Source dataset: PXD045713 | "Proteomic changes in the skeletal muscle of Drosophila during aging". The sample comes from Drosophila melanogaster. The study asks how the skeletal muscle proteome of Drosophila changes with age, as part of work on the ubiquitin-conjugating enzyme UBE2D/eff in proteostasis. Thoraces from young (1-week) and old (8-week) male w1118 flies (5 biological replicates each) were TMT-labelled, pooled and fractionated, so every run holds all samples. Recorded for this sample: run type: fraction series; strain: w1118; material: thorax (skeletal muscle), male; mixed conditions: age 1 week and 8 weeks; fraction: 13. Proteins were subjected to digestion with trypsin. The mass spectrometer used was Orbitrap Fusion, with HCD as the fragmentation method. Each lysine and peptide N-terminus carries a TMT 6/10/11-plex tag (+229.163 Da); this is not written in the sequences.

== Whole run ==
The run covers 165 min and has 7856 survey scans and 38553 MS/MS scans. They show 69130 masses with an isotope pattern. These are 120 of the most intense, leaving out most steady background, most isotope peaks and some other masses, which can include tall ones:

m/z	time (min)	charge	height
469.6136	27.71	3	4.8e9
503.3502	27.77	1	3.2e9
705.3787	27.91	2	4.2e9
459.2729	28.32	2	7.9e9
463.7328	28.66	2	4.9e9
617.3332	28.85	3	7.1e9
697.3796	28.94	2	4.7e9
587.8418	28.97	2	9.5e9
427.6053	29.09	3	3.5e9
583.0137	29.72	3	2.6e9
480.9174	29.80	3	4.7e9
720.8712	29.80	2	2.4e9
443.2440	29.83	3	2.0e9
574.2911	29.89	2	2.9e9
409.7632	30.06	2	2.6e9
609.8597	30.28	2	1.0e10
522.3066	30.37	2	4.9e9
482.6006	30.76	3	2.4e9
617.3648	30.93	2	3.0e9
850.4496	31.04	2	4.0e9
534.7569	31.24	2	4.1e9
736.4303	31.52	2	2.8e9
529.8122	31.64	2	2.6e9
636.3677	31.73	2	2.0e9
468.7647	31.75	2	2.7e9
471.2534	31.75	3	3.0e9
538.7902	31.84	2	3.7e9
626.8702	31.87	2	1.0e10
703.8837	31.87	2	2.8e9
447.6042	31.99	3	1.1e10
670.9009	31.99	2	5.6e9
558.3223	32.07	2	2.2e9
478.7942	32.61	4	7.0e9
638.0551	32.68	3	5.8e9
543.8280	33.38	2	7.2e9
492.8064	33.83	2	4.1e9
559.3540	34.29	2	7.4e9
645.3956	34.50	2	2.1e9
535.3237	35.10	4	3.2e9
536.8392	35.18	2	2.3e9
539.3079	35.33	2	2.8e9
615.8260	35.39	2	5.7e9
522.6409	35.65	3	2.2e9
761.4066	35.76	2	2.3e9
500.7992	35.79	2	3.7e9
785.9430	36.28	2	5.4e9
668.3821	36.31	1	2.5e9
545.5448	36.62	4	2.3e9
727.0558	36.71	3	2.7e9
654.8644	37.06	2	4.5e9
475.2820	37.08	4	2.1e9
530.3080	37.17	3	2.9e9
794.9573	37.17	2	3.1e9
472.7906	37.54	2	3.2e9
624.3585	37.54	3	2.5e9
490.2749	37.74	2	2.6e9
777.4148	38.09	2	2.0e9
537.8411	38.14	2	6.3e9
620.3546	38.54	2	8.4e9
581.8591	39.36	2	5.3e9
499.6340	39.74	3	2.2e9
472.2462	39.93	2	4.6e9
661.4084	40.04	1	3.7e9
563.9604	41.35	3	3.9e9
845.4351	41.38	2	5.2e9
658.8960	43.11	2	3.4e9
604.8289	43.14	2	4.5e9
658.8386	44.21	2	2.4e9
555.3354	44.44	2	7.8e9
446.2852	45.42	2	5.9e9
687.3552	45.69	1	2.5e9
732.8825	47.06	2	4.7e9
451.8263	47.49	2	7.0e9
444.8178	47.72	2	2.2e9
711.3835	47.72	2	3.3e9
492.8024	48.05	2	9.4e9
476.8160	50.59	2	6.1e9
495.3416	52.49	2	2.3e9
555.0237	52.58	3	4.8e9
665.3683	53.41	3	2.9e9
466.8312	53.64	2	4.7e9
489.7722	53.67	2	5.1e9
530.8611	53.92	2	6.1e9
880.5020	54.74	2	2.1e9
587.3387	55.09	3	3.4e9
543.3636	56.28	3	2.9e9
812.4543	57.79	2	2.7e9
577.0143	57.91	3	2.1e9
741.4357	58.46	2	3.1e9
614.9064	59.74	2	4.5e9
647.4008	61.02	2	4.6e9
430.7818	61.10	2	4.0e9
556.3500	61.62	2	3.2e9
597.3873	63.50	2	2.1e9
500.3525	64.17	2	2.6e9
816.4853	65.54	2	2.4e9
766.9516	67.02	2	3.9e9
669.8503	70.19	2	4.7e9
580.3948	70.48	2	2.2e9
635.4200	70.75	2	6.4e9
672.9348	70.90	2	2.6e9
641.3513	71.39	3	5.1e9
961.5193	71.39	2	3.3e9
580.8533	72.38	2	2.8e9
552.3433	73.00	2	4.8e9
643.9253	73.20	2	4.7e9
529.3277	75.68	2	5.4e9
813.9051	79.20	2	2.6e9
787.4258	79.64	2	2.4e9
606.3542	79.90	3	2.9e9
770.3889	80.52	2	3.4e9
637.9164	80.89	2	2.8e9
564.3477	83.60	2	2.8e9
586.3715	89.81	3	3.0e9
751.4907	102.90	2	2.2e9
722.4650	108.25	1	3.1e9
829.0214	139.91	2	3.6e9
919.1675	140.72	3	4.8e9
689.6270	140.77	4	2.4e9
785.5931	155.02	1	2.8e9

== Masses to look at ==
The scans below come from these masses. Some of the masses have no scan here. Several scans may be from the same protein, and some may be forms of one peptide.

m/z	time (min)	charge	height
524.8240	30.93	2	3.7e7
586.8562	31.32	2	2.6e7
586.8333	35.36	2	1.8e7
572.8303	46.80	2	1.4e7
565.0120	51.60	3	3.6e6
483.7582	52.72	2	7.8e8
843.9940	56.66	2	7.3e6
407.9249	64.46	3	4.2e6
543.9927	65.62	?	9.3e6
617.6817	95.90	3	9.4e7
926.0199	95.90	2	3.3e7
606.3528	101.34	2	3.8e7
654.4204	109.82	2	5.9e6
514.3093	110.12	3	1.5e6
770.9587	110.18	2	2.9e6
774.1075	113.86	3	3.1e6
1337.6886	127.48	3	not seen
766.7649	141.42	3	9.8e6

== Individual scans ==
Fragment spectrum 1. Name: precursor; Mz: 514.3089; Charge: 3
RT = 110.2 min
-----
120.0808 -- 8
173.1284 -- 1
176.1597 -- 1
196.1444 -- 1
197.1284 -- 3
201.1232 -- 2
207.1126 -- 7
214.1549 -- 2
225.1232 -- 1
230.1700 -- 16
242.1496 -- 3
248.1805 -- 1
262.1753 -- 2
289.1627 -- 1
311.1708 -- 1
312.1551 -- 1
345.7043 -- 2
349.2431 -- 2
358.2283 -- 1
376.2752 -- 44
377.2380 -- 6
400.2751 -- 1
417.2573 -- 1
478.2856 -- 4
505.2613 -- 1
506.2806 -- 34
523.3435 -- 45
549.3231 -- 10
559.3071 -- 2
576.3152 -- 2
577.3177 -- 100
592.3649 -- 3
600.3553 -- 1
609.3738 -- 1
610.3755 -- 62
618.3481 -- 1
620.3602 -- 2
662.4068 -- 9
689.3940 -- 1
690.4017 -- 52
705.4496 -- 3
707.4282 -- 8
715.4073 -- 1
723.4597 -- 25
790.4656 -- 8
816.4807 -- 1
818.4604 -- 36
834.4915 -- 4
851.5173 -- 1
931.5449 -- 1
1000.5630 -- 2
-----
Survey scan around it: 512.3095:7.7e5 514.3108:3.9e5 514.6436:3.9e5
What it could be: {"FEALQLSFK": "very high, 99%"}
Source protein: POU domain protein CF1A (vvl, P16241)
What each peak is: 577.3177 is b3+; 610.3755 is y3+; 690.4017 is b4+; 523.3435 is y2+; 376.2752 is y1+; 818.4604 is b5+; 506.2806 is b2+; 723.4597 is y4+; 230.1700 is intact tag; 549.3231 is a3+; 662.4068 is a4+; 120.0808 is imm. F; 790.4656 is a5+; 377.2380 is b1+; 834.4915 is y5-NH3+; 478.2856 is a2+; 592.3649 is y3-H2O+; 705.4496 is y4-H2O+; 242.1496 is internal LQ; 349.2431 is a1+; 214.1549 is internal LQ-CO; 201.1232 is internal LS; 559.3071 is b3-H2O+; 1000.5630 is b7-H2O+; 262.1753 is y2++; 173.1284 is internal LS-CO; 851.5173 is y5+; 417.2573 is y5-H2O++; 931.5449 is b6+

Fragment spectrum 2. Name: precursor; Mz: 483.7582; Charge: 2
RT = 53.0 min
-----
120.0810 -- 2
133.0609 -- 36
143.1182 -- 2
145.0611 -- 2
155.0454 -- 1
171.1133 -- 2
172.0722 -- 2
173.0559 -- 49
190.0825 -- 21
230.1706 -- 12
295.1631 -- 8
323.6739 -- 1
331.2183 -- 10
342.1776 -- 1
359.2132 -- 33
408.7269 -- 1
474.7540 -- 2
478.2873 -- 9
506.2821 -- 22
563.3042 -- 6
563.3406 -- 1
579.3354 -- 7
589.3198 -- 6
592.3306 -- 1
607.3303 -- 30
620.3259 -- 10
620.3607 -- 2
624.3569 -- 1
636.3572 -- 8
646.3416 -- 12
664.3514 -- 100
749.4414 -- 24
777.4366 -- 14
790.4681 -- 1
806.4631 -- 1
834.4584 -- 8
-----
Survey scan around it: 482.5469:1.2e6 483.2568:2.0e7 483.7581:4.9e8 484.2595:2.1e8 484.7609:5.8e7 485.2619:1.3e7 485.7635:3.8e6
What it could be: not identified

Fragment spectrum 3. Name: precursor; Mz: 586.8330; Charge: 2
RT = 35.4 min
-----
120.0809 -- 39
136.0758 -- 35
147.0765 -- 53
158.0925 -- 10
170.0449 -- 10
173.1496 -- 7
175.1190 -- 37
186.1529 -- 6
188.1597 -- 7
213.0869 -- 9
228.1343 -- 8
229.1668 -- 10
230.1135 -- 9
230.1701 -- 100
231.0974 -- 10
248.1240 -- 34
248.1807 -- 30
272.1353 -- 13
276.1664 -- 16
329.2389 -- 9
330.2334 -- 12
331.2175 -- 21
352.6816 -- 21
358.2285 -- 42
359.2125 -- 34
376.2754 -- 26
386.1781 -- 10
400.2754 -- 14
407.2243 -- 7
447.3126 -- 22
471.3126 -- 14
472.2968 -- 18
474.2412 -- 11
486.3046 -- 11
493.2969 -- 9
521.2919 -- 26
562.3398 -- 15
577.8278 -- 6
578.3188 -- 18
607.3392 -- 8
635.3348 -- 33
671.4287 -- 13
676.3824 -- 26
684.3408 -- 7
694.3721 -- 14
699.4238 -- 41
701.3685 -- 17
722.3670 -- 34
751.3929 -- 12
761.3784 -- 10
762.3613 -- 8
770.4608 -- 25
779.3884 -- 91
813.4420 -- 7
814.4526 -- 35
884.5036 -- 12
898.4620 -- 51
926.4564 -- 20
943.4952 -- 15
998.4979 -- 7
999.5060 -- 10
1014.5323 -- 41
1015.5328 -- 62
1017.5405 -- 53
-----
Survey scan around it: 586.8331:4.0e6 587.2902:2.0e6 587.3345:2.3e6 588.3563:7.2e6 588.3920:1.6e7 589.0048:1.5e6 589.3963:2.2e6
What it could be: {"ELNIANNR": "very high, 99%"}
Source protein: Flyers-cup, isoform F (f-cup, A0A0B4KG03)
What each peak is: 230.1701 is intact tag; 699.4238 is b4+; 175.1190 is y1+; 814.4526 is y7+; 359.2125 is b1+; 770.4608 is b5+; 331.2175 is a1+; 578.3188 is p-NH3++; 472.2968 is b2+; 701.3685 is y6+; 671.4287 is a4+; 272.1353 is y2-NH3+; 884.5036 is b6+; 474.2412 is y4+; 386.1781 is y3-NH3+; 158.0925 is y1-NH3+; 684.3408 is y6-NH3+; 577.8278 is p-H2O++

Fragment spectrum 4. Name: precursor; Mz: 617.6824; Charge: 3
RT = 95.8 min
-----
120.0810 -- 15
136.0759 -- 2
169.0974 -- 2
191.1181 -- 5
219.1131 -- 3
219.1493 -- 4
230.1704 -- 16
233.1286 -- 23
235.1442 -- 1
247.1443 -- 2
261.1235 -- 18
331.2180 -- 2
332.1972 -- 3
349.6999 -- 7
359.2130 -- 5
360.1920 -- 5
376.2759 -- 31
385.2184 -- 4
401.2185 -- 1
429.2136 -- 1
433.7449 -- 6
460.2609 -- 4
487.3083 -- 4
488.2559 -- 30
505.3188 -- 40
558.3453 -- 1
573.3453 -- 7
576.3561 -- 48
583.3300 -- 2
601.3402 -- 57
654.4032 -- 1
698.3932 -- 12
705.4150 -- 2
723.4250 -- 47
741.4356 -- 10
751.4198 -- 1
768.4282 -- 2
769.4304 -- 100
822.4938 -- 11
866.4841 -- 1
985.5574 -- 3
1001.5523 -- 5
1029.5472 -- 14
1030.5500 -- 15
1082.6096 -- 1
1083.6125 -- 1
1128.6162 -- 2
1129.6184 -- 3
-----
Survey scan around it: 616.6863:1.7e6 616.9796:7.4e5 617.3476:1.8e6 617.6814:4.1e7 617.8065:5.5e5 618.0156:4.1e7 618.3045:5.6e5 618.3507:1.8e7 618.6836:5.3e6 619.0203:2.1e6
What it could be: {"EEIPAPYVFAEK": "very high, 99%"}
Source protein: Mitochondrial proton/calcium exchanger protein (Letm1, P91927)
What each peak is: 769.4304 is b5+; 601.3402 is b3+; 576.3561 is y3+; 723.4250 is y4+; 505.3188 is y2+; 376.2759 is y1+; 488.2559 is b2+; 233.1286 is internal PY-CO; 261.1235 is internal PY; 230.1704 is intact tag; 120.0810 is imm. F; 1030.5500 is b7+ 13C; 1029.5472 is b7+; 698.3932 is b4+; 822.4938 is y5+; 741.4356 is a5+; 573.3453 is a3+; 359.2130 is b1+; 1001.5523 is a7+; 360.1920 is internal PYV; 191.1181 is internal FA-CO; 487.3083 is y2-H2O+; 460.2609 is a2+; 219.1493 is internal VF-CO; 985.5574 is y6+; 219.1131 is internal FA; 1129.6184 is b8+ 13C; 247.1443 is internal VF; 1128.6162 is b8+; 583.3300 is b3-H2O+; 169.0974 is internal PA; 136.0759 is imm. Y; 331.2180 is a1+; 705.4150 is y4-H2O+; 558.3453 is y3-H2O+; 1083.6125 is y7+ 13C; 751.4198 is b5-H2O+; 429.2136 is internal PAPY; 1082.6096 is y7+; 866.4841 is b6+

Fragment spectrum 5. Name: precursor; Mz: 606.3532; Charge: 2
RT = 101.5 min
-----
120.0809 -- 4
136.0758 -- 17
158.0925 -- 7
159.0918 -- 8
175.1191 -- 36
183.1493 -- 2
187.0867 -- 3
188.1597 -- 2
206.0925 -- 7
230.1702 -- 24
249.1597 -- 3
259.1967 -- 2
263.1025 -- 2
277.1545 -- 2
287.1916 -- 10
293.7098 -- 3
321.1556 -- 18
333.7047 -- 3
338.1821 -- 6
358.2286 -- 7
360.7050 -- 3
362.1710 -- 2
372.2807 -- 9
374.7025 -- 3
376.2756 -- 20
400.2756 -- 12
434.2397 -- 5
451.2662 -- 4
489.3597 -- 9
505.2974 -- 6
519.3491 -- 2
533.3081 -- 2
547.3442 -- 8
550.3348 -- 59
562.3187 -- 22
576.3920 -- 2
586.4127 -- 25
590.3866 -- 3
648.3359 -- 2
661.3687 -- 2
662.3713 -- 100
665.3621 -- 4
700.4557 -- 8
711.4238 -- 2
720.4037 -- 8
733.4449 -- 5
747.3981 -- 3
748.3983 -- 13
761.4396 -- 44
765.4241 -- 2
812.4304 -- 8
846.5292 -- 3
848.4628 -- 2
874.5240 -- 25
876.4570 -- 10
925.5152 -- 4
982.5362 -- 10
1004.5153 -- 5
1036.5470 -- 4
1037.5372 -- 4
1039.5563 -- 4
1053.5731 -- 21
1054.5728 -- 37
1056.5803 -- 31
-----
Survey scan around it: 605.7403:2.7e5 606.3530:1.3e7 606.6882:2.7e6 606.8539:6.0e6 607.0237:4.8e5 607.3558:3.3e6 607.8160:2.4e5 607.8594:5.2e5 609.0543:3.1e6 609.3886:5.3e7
What it could be: {"GIFDVLYR": "very high, 99%"}
Source protein: LD42035p (Dmel\CG5126, Q9VPY7)
What each peak is: 662.3713 is b4+; 550.3348 is y4+; 761.4396 is b5+; 175.1191 is y1+; 874.5240 is b6+; 230.1702 is intact tag; 321.1556 is y2-NH3+; 136.0758 is imm. Y; 400.2756 is b2+; 287.1916 is b1+; 372.2807 is a2+; 812.4304 is y6+; 547.3442 is b3+; 158.0925 is y1-NH3+; 338.1821 is y2+; 733.4449 is a5+; 434.2397 is y3-NH3+; 925.5152 is y7+; 451.2662 is y3+; 665.3621 is y5+; 120.0809 is imm. F; 846.5292 is a6+; 249.1597 is internal LY-CO; 362.1710 is internal FDV; 533.3081 is y4-NH3+; 259.1967 is a1+; 519.3491 is a3+; 277.1545 is internal LY; 263.1025 is internal FD; 648.3359 is y5-NH3+

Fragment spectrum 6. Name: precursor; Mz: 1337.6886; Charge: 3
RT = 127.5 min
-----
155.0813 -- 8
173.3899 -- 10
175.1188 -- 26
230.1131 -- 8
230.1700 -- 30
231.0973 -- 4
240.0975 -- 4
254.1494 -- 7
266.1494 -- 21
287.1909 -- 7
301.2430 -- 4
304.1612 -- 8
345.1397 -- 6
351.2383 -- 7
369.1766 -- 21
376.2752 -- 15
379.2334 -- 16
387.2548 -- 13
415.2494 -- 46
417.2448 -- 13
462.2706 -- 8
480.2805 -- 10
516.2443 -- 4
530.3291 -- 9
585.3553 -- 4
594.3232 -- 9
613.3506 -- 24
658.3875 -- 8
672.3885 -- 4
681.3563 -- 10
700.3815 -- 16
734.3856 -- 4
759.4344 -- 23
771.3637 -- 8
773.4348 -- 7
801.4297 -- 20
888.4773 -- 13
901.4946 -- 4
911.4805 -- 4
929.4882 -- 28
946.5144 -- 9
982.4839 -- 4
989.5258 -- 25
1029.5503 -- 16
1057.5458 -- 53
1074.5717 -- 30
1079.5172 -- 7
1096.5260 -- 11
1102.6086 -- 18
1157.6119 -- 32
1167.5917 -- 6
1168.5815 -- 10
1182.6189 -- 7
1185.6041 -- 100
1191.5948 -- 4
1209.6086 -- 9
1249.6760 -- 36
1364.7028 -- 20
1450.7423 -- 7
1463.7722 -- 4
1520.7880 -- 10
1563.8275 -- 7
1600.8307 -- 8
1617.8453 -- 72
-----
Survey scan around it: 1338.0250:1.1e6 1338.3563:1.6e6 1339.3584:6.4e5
What it could be: {"GQPTSTQQQPPALTNSATENLPGVDFLTETQLLER": "very high, 99%"}
Source protein: GIGYF family protein Gyf (Gyf, Q7KQM6)
What each peak is: 1185.6041 is b9+; 1617.8453 is y14+; 1057.5458 is b8+; 415.2494 is b2+; 1249.6760 is y10+; 1157.6119 is a9+; 230.1700 is intact tag; 929.4882 is b7+; 175.1188 is y1+; 989.5258 is y8+; 613.3506 is b4+; 759.4344 is y6+; 369.1766 is internal PGVD; 266.1494 is internal PPA; 801.4297 is b6+; 1364.7028 is y11+; 1102.6086 is y9+; 379.2334 is internal PPAL; 700.3815 is b5+; 1029.5503 is a8+; 387.2548 is a2+; 888.4773 is y7+; 417.2448 is y3+; 480.2805 is internal PPALT; 1520.7880 is y13+; 1168.5815 is b9-NH3+; 530.3291 is y4+; 594.3232 is internal PPALTN; 304.1612 is y2+; 155.0813 is internal PG; 658.3875 is y5+; 230.1131 is internal TQ; 1600.8307 is y14-NH3+; 1450.7423 is b12+; 254.1494 is internal PGV; 287.1909 is b1+; 1563.8275 is b13+; 773.4348 is a6+; 345.1397 is internal TEN; 1167.5917 is b9-H2O+; 585.3553 is a4+; 516.2443 is internal PGVDF; 901.4946 is a7+; 911.4805 is b7-H2O+; 1463.7722 is y12+; 672.3885 is a5+; 231.0973 is internal TE

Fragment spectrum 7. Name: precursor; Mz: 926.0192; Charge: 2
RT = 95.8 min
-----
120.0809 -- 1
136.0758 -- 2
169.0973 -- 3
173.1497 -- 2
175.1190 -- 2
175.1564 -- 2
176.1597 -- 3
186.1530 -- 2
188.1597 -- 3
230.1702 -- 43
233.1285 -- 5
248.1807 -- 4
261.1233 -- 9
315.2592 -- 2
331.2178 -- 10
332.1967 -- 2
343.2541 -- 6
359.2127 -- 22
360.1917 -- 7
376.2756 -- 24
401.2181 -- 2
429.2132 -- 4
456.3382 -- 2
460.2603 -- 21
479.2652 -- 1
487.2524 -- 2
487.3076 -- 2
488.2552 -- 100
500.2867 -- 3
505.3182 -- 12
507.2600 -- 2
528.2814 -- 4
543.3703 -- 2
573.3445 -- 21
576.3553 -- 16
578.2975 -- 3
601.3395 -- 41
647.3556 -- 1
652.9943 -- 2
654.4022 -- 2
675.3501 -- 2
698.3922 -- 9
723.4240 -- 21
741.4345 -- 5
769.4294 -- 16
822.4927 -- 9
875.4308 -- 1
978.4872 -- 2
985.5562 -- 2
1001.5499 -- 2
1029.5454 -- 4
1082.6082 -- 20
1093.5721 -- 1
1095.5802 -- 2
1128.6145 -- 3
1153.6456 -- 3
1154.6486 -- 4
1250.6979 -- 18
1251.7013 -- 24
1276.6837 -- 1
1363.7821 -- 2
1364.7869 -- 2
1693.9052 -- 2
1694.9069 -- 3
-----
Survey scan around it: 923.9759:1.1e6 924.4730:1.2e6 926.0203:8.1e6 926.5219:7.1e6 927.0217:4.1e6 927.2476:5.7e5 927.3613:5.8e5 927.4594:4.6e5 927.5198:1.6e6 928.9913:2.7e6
The same neutral mass as scan 4, in a different charge state and at about the same time. Shared peaks include scan 4's b8+, y1+, y2+, y3+, y4+, y5+, y6+ and y7+.
What it could be: {"EEIPAPYVFAEK": "very high, 99%"}
Source protein: Mitochondrial proton/calcium exchanger protein (Letm1, P91927)
What each peak is: 488.2552 is b2+; 230.1702 is intact tag; 601.3395 is b3+; 376.2756 is y1+; 1251.7013 is y9+ 13C; 359.2127 is b1+; 460.2603 is a2+; 573.3445 is a3+; 723.4240 is y4+; 1082.6082 is y7+; 1250.6979 is y9+; 769.4294 is b5+; 576.3553 is y3+; 505.3182 is y2+; 331.2178 is a1+; 261.1233 is internal PY; 822.4927 is y5+; 698.3922 is b4+; 360.1917 is internal PYV; 233.1285 is internal PY-CO; 741.4345 is a5+; 1029.5454 is b7+; 429.2132 is internal PAPY; 1154.6486 is y8+ 13C; 528.2814 is internal PAPYV; 1153.6456 is y8+; 1128.6145 is b8+; 169.0973 is internal PA; 578.2975 is internal PYVFA; 985.5562 is y6+; 507.2600 is internal PYVF; 675.3501 is internal PAPYVF; 1364.7869 is y10+ 13C; 1001.5499 is a7+; 1363.7821 is y10+; 487.3076 is y2-H2O+; 136.0758 is imm. Y; 120.0809 is imm. F

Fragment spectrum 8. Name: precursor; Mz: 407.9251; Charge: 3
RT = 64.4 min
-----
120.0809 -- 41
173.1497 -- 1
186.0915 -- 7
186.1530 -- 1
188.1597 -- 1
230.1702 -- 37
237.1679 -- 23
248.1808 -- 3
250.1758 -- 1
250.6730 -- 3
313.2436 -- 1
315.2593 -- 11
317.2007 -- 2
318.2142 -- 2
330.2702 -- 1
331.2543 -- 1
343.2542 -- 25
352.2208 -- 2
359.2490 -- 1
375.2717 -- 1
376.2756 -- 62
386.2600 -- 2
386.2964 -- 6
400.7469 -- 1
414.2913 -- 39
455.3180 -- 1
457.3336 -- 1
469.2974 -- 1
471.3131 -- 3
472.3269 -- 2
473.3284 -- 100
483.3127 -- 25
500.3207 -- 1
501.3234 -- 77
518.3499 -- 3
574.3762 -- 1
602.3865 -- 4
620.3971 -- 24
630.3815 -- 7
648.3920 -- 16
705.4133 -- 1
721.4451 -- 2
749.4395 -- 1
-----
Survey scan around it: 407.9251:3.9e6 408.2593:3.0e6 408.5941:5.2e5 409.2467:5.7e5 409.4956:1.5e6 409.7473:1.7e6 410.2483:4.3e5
What it could be: {"LASFTPK": "low, 50%", "IASFTPK": "low, 50%"}
Leucine and isoleucine cannot be told apart here.
Source protein: Probable E3 ubiquitin-protein ligase HERC2 (HERC2, Q9VR91)
What each peak is, taking the likeliest candidate: 473.3284 is y2+; 501.3234 is b3+; 376.2756 is y1+; 120.0809 is imm. F; 414.2913 is b2+; 230.1702 is intact tag; 483.3127 is b3-H2O+; 343.2542 is b1+; 620.3971 is a4+; 237.1679 is y2++; 648.3920 is b4+; 315.2593 is a1+; 630.3815 is b4-H2O+; 386.2964 is a2+; 721.4451 is y4+; 352.2208 is y4-H2O++; 574.3762 is y3+; 359.2490 is y1-NH3+; 455.3180 is y2-H2O+; 749.4395 is b5+

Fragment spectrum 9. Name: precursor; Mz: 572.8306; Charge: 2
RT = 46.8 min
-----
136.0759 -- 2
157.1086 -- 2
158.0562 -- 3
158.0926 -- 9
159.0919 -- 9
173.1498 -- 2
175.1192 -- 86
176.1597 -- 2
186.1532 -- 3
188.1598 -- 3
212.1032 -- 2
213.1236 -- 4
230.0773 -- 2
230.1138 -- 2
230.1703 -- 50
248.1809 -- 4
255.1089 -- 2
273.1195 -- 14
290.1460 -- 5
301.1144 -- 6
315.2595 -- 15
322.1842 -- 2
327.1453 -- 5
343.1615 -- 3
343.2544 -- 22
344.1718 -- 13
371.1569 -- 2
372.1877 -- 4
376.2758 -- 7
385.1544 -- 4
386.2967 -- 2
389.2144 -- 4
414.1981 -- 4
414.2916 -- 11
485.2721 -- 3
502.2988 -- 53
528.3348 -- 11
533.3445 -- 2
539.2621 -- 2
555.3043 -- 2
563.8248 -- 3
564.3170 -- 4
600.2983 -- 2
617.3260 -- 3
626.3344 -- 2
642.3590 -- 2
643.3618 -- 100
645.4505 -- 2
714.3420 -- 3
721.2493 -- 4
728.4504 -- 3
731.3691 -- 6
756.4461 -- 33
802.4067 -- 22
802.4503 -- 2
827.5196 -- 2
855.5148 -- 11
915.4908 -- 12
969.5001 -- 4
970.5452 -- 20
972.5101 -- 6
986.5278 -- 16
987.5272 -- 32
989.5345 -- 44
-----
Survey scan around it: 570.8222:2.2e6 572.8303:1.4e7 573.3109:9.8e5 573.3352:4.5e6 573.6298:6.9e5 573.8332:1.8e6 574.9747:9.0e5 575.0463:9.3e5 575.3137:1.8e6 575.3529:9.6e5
What it could be: {"LANDLVDR": "very high, 99%"}
Source protein: GIGYF family protein Gyf (Gyf, Q7KQM6)
What each peak is: 643.3618 is b4+; 175.1192 is y1+; 502.2988 is y4+; 230.1703 is intact tag; 756.4461 is b5+; 802.4067 is y7+; 343.2544 is b1+; 970.5452 is b7+; 315.2595 is a1+; 273.1195 is y2-NH3+; 414.2916 is b2+; 528.3348 is b3+; 855.5148 is b6+; 158.0926 is y1-NH3+; 731.3691 is y6+; 301.1144 is internal AND; 290.1460 is y2+; 564.3170 is p-NH3++; 414.1981 is internal ANDL; 372.1877 is y3-NH3+; 389.2144 is y3+; 617.3260 is y5+; 563.8248 is p-H2O++; 728.4504 is a5+; 343.1615 is internal NDL; 714.3420 is y6-NH3+; 485.2721 is y4-NH3+; 600.2983 is y5-NH3+; 827.5196 is a6+; 626.3344 is b4-NH3+; 386.2967 is a2+; 230.0773 is internal ND; 157.1086 is y1-H2O+

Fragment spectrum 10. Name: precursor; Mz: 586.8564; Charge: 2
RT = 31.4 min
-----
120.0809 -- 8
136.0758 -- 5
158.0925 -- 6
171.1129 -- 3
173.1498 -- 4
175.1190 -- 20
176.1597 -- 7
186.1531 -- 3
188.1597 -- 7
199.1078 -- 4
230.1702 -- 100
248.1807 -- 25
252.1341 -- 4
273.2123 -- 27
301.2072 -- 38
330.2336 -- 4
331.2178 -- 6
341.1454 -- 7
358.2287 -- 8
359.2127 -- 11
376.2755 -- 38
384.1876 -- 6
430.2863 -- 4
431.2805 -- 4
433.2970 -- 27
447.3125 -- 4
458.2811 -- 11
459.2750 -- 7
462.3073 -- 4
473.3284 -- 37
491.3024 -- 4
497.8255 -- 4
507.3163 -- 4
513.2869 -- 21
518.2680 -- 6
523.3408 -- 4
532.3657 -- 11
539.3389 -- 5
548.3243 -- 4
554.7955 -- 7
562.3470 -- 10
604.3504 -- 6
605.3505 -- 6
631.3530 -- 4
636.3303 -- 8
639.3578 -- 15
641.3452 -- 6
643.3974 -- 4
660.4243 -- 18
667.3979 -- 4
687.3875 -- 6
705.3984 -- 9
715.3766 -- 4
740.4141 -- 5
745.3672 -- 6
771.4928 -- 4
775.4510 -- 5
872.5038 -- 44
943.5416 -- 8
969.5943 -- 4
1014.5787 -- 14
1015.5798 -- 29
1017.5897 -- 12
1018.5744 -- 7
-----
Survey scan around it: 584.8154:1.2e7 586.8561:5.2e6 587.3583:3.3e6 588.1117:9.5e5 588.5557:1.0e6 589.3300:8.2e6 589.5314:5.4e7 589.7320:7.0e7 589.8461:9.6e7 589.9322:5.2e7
What it could be: {"APDQVGK": "very high, 99%"}
Source protein: Protein nutcracker (ntc, Q8SX86)
What each peak is: 230.1702 is intact tag; 872.5038 is y6+; 301.2072 is b1+; 376.2755 is y1+; 433.2970 is y2+; 273.2123 is a1+; 513.2869 is b3+; 660.4243 is y4+; 532.3657 is y3+; 341.1454 is internal PDQ; 641.3452 is b4+; 740.4141 is b5+; 775.4510 is y5+; 643.3974 is y4-NH3+

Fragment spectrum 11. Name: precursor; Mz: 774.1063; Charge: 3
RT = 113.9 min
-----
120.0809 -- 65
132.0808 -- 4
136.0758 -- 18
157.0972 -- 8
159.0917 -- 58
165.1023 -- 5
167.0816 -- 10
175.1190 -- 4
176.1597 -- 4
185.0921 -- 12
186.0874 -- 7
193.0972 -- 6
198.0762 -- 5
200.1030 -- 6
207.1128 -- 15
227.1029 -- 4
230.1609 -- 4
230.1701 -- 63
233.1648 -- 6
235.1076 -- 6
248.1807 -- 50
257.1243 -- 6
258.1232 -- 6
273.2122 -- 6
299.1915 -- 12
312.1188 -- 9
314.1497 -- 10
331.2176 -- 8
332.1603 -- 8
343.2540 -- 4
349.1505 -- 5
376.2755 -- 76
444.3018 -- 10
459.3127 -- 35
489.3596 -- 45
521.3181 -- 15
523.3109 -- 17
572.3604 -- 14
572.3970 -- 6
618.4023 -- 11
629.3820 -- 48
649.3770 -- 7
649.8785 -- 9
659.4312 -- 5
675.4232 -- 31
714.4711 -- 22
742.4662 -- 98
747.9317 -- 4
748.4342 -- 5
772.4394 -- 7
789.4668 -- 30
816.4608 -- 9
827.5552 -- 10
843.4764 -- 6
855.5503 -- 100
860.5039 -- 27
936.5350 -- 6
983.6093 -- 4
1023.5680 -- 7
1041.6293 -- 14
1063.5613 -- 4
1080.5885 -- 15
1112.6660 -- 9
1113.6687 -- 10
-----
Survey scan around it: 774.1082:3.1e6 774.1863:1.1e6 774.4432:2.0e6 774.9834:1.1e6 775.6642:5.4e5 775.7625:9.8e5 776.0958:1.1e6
What it could be: {"TLQGLIWAQGYANGELK": "very high, 99%"}
Source protein: Enolase-phosphatase E1 (Enoph, Q9VN95)
What each peak is: 855.5503 is b6+; 742.4662 is b5+; 376.2755 is y1+; 230.1701 is intact tag; 159.0917 is imm. W; 629.3820 is b4+; 489.3596 is y2+; 675.4232 is y4+; 789.4668 is y5+; 860.5039 is y6+; 714.4711 is a5+; 136.0758 is imm. Y; 207.1128 is internal YA-CO; 1080.5885 is y8+; 1041.6293 is b7+; 572.3604 is b3+; 618.4023 is y3+; 444.3018 is b2+; 1113.6687 is b8+ 13C; 827.5552 is a6+; 1112.6660 is b8+; 331.2176 is b1+; 1023.5680 is y7+; 772.4394 is y5-NH3+; 186.0874 is internal QG; 200.1030 is internal AQ; 843.4764 is y6-NH3+; 257.1243 is internal AQG; 235.1076 is internal YA; 258.1232 is internal WA; 349.1505 is internal QGY; 1063.5613 is y8-NH3+

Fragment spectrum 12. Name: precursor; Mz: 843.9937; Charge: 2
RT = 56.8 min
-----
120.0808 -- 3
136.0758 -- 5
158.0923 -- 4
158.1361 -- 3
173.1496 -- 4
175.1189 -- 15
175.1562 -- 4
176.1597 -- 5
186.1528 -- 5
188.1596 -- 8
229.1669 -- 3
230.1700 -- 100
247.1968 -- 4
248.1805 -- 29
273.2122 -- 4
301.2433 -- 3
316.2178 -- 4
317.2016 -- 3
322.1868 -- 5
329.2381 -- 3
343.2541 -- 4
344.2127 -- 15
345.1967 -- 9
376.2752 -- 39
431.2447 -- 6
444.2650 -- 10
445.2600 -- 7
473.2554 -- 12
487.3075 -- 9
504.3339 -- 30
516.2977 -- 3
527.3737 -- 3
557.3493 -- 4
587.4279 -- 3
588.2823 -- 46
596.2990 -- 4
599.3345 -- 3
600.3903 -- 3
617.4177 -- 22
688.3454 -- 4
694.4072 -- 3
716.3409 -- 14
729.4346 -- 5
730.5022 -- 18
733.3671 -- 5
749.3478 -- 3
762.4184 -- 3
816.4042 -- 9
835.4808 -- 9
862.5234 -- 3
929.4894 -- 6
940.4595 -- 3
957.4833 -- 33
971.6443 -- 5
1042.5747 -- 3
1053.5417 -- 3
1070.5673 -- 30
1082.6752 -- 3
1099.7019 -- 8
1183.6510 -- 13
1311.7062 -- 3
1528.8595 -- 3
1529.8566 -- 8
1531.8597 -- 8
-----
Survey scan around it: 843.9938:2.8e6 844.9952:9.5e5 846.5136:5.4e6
What it could be: {"NEDQQLLIQK": "very high, 99%"}
Source protein: GIGYF family protein Gyf (Gyf, Q7KQM6)
What each peak is: 230.1700 is intact tag; 588.2823 is b3+; 376.2752 is y1+; 957.4833 is b6+; 1070.5673 is b7+; 504.3339 is y2+; 617.4177 is y3+; 730.5022 is y4+; 344.2127 is b1+; 716.3409 is b4+; 1183.6510 is b8+; 473.2554 is b2+; 487.3075 is y2-NH3+; 835.4808 is p-NH3++; 1099.7019 is y7+; 445.2600 is a2+; 929.4894 is a6+; 971.6443 is y6+; 316.2178 is a1+; 688.3454 is a4+; 1311.7062 is b9+; 1042.5747 is a7+; 1082.6752 is y7-NH3+; 600.3903 is y3-NH3+; 940.4595 is b6-NH3+; 1053.5417 is b7-NH3+

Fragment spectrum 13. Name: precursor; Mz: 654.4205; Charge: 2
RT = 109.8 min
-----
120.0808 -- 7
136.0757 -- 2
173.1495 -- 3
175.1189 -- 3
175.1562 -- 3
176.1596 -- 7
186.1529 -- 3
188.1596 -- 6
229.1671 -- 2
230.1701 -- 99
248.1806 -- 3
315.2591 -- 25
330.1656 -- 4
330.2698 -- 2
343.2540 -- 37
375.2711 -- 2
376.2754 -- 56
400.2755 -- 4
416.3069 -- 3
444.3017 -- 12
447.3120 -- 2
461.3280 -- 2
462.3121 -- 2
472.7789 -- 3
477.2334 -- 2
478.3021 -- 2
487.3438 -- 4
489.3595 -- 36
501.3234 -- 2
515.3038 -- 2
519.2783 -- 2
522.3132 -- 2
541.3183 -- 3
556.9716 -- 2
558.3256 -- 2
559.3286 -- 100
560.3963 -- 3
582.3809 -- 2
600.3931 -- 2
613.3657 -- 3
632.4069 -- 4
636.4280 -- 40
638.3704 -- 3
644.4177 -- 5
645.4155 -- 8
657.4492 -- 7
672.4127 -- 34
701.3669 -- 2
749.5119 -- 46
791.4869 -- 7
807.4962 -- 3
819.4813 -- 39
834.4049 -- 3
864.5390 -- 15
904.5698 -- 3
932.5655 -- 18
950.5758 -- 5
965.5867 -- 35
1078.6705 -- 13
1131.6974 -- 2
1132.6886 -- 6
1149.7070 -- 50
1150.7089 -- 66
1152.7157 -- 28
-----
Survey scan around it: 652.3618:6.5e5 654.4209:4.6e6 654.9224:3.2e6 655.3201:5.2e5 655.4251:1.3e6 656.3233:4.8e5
What it could be: {"LTDIFLK": "very high, 99%"}
Source protein: LD07294p (Tap42, Q9VJZ5)
What each peak is: 559.3286 is b3+; 230.1701 is intact tag; 376.2754 is y1+; 749.5119 is y4+; 636.4280 is y3+; 819.4813 is b5+; 343.2540 is b1+; 489.3595 is y2+; 965.5867 is y6+; 672.4127 is b4+; 315.2591 is a1+; 932.5655 is b6+; 864.5390 is y5+; 444.3017 is b2+; 645.4155 is p-H2O++; 120.0808 is imm. F; 791.4869 is a5+; 644.4177 is a4+; 330.1656 is internal TDI; 904.5698 is a6+; 416.3069 is a2+; 541.3183 is b3-H2O+; 477.2334 is internal TDIF

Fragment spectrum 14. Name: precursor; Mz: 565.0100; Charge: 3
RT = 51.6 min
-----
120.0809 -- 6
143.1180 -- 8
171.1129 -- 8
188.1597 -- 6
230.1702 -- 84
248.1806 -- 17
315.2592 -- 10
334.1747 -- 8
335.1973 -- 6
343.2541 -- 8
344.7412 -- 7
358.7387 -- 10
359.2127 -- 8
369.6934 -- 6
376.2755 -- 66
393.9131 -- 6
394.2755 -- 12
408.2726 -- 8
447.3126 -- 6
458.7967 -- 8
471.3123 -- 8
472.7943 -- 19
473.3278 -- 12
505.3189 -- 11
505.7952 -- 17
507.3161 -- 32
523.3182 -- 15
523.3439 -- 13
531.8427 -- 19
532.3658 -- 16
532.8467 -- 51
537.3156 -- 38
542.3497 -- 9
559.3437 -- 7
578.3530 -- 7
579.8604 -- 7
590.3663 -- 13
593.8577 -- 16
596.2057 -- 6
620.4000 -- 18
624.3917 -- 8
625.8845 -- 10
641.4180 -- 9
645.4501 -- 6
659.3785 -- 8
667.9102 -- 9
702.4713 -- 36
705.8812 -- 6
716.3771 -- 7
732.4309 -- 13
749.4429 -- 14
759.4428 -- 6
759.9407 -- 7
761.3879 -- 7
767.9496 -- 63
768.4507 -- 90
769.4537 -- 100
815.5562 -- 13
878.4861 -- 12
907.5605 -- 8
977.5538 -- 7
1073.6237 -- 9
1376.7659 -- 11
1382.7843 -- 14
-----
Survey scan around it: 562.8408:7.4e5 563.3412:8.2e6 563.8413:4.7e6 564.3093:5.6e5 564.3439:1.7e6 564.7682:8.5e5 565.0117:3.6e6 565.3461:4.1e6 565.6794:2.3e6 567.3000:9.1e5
What it could be: {"EKVEEIMK": "very high, 99%"}
Source protein: Mitochondrial proton/calcium exchanger protein (Letm1, P91927)
What each peak is: 230.1702 is intact tag; 376.2755 is y1+; 537.3156 is b5++; 507.3161 is y2+; 472.7943 is b4++; 620.4000 is y3+; 593.8577 is b6++; 749.4429 is y4+; 878.4861 is y5+; 358.7387 is b2++; 1073.6237 is b5+; 667.9102 is y7++; 359.2127 is b1+; 408.2726 is b3++; 659.3785 is b7++; 977.5538 is y6+

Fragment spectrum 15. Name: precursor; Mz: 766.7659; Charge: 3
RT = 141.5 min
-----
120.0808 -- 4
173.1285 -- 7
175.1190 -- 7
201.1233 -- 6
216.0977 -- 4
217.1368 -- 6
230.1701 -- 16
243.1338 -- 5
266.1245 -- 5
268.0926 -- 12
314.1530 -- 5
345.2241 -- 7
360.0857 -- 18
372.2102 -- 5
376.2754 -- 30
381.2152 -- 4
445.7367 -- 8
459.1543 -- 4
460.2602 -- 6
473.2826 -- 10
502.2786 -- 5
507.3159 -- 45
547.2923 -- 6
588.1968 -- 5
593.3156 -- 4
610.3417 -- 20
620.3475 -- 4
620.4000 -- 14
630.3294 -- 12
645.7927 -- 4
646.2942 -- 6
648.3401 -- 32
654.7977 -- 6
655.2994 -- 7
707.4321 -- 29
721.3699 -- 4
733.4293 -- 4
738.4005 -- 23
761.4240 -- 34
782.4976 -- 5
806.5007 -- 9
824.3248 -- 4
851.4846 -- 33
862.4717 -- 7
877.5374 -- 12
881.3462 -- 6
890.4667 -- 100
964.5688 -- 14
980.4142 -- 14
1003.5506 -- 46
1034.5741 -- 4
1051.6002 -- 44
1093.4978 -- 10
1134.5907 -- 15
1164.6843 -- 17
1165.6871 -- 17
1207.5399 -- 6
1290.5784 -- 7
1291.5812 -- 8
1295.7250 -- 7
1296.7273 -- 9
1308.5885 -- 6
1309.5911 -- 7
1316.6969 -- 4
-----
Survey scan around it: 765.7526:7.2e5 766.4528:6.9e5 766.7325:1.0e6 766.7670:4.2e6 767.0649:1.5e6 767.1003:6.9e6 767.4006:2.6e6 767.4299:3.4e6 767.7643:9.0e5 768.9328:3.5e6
What it could be: {"TESTLELMISILQHQGIR": "high, 90%"}
Source protein: RE36975p (PMP34, Q8IGS6)
What each peak is: 890.4667 is b6+; 1003.5506 is b7+; 1051.6002 is y9+; 761.4240 is b5+; 851.4846 is y7+; 648.3401 is b4+; 738.4005 is y6+; 610.3417 is y5+; 1165.6871 is y10+ 13C; 1164.6843 is y10+; 230.1701 is intact tag; 1134.5907 is b8+; 964.5688 is y8+; 630.3294 is b4-H2O+; 473.2826 is y4+; 1296.7273 is y11+ 13C; 175.1190 is y1+; 862.4717 is a6+; 345.2241 is y3+; 1295.7250 is y11+; 173.1285 is internal IS-CO; 547.2923 is b3+; 201.1233 is internal IS; 460.2602 is b2+; 243.1338 is internal LE; 266.1245 is internal QH; 593.3156 is y5-NH3+; 1034.5741 is y9-NH3+; 620.3475 is a4+; 1316.6969 is b10-H2O+; 733.4293 is a5+; 721.3699 is y6-NH3+

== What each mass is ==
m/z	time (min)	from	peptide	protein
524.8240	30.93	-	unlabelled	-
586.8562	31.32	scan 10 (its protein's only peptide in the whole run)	APDQVGK	ntc (rests on one peptide)
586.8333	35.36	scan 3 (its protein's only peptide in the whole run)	ELNIANNR	f-cup (rests on one peptide)
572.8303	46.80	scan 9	LANDLVDR	Gyf
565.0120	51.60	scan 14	EKVEEIMK	Letm1
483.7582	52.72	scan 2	unlabelled	-
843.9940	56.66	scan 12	NEDQQLLIQK	Gyf
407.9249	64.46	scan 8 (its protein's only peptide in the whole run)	LASFTPK (I or L uncertain)	HERC2 (rests on one peptide)
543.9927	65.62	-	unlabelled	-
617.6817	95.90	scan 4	EEIPAPYVFAEK	Letm1
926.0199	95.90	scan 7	EEIPAPYVFAEK	Letm1
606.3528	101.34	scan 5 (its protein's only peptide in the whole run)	GIFDVLYR	LD42035p (Q9VPY7) (rests on one peptide)
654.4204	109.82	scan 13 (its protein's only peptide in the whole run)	LTDIFLK	Tap42 (rests on one peptide)
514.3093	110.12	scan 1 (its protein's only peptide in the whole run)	FEALQLSFK	vvl (rests on one peptide)
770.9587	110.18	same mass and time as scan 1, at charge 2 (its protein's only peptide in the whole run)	FEALQLSFK	vvl (rests on one peptide)
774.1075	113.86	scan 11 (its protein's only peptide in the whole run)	TLQGLIWAQGYANGELK	Enoph (rests on one peptide)
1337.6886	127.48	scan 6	GQPTSTQQQPPALTNSATENLPGVDFLTETQLLER	Gyf
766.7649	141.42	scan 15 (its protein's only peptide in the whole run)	TESTLELMISILQHQGIR	PMP34 (rests on one peptide)

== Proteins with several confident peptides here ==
- Scans 4, 7 and 14: 2 peptides of Mitochondrial proton/calcium exchanger protein (Letm1, P91927). These scans cover residues 115-122 and 523-534 of its 1013 residues.
- Scans 6, 9 and 12: 3 peptides of GIGYF family protein Gyf (Gyf, Q7KQM6). These scans cover residues 882-916, 960-969 and 1253-1260 of its 1574 residues.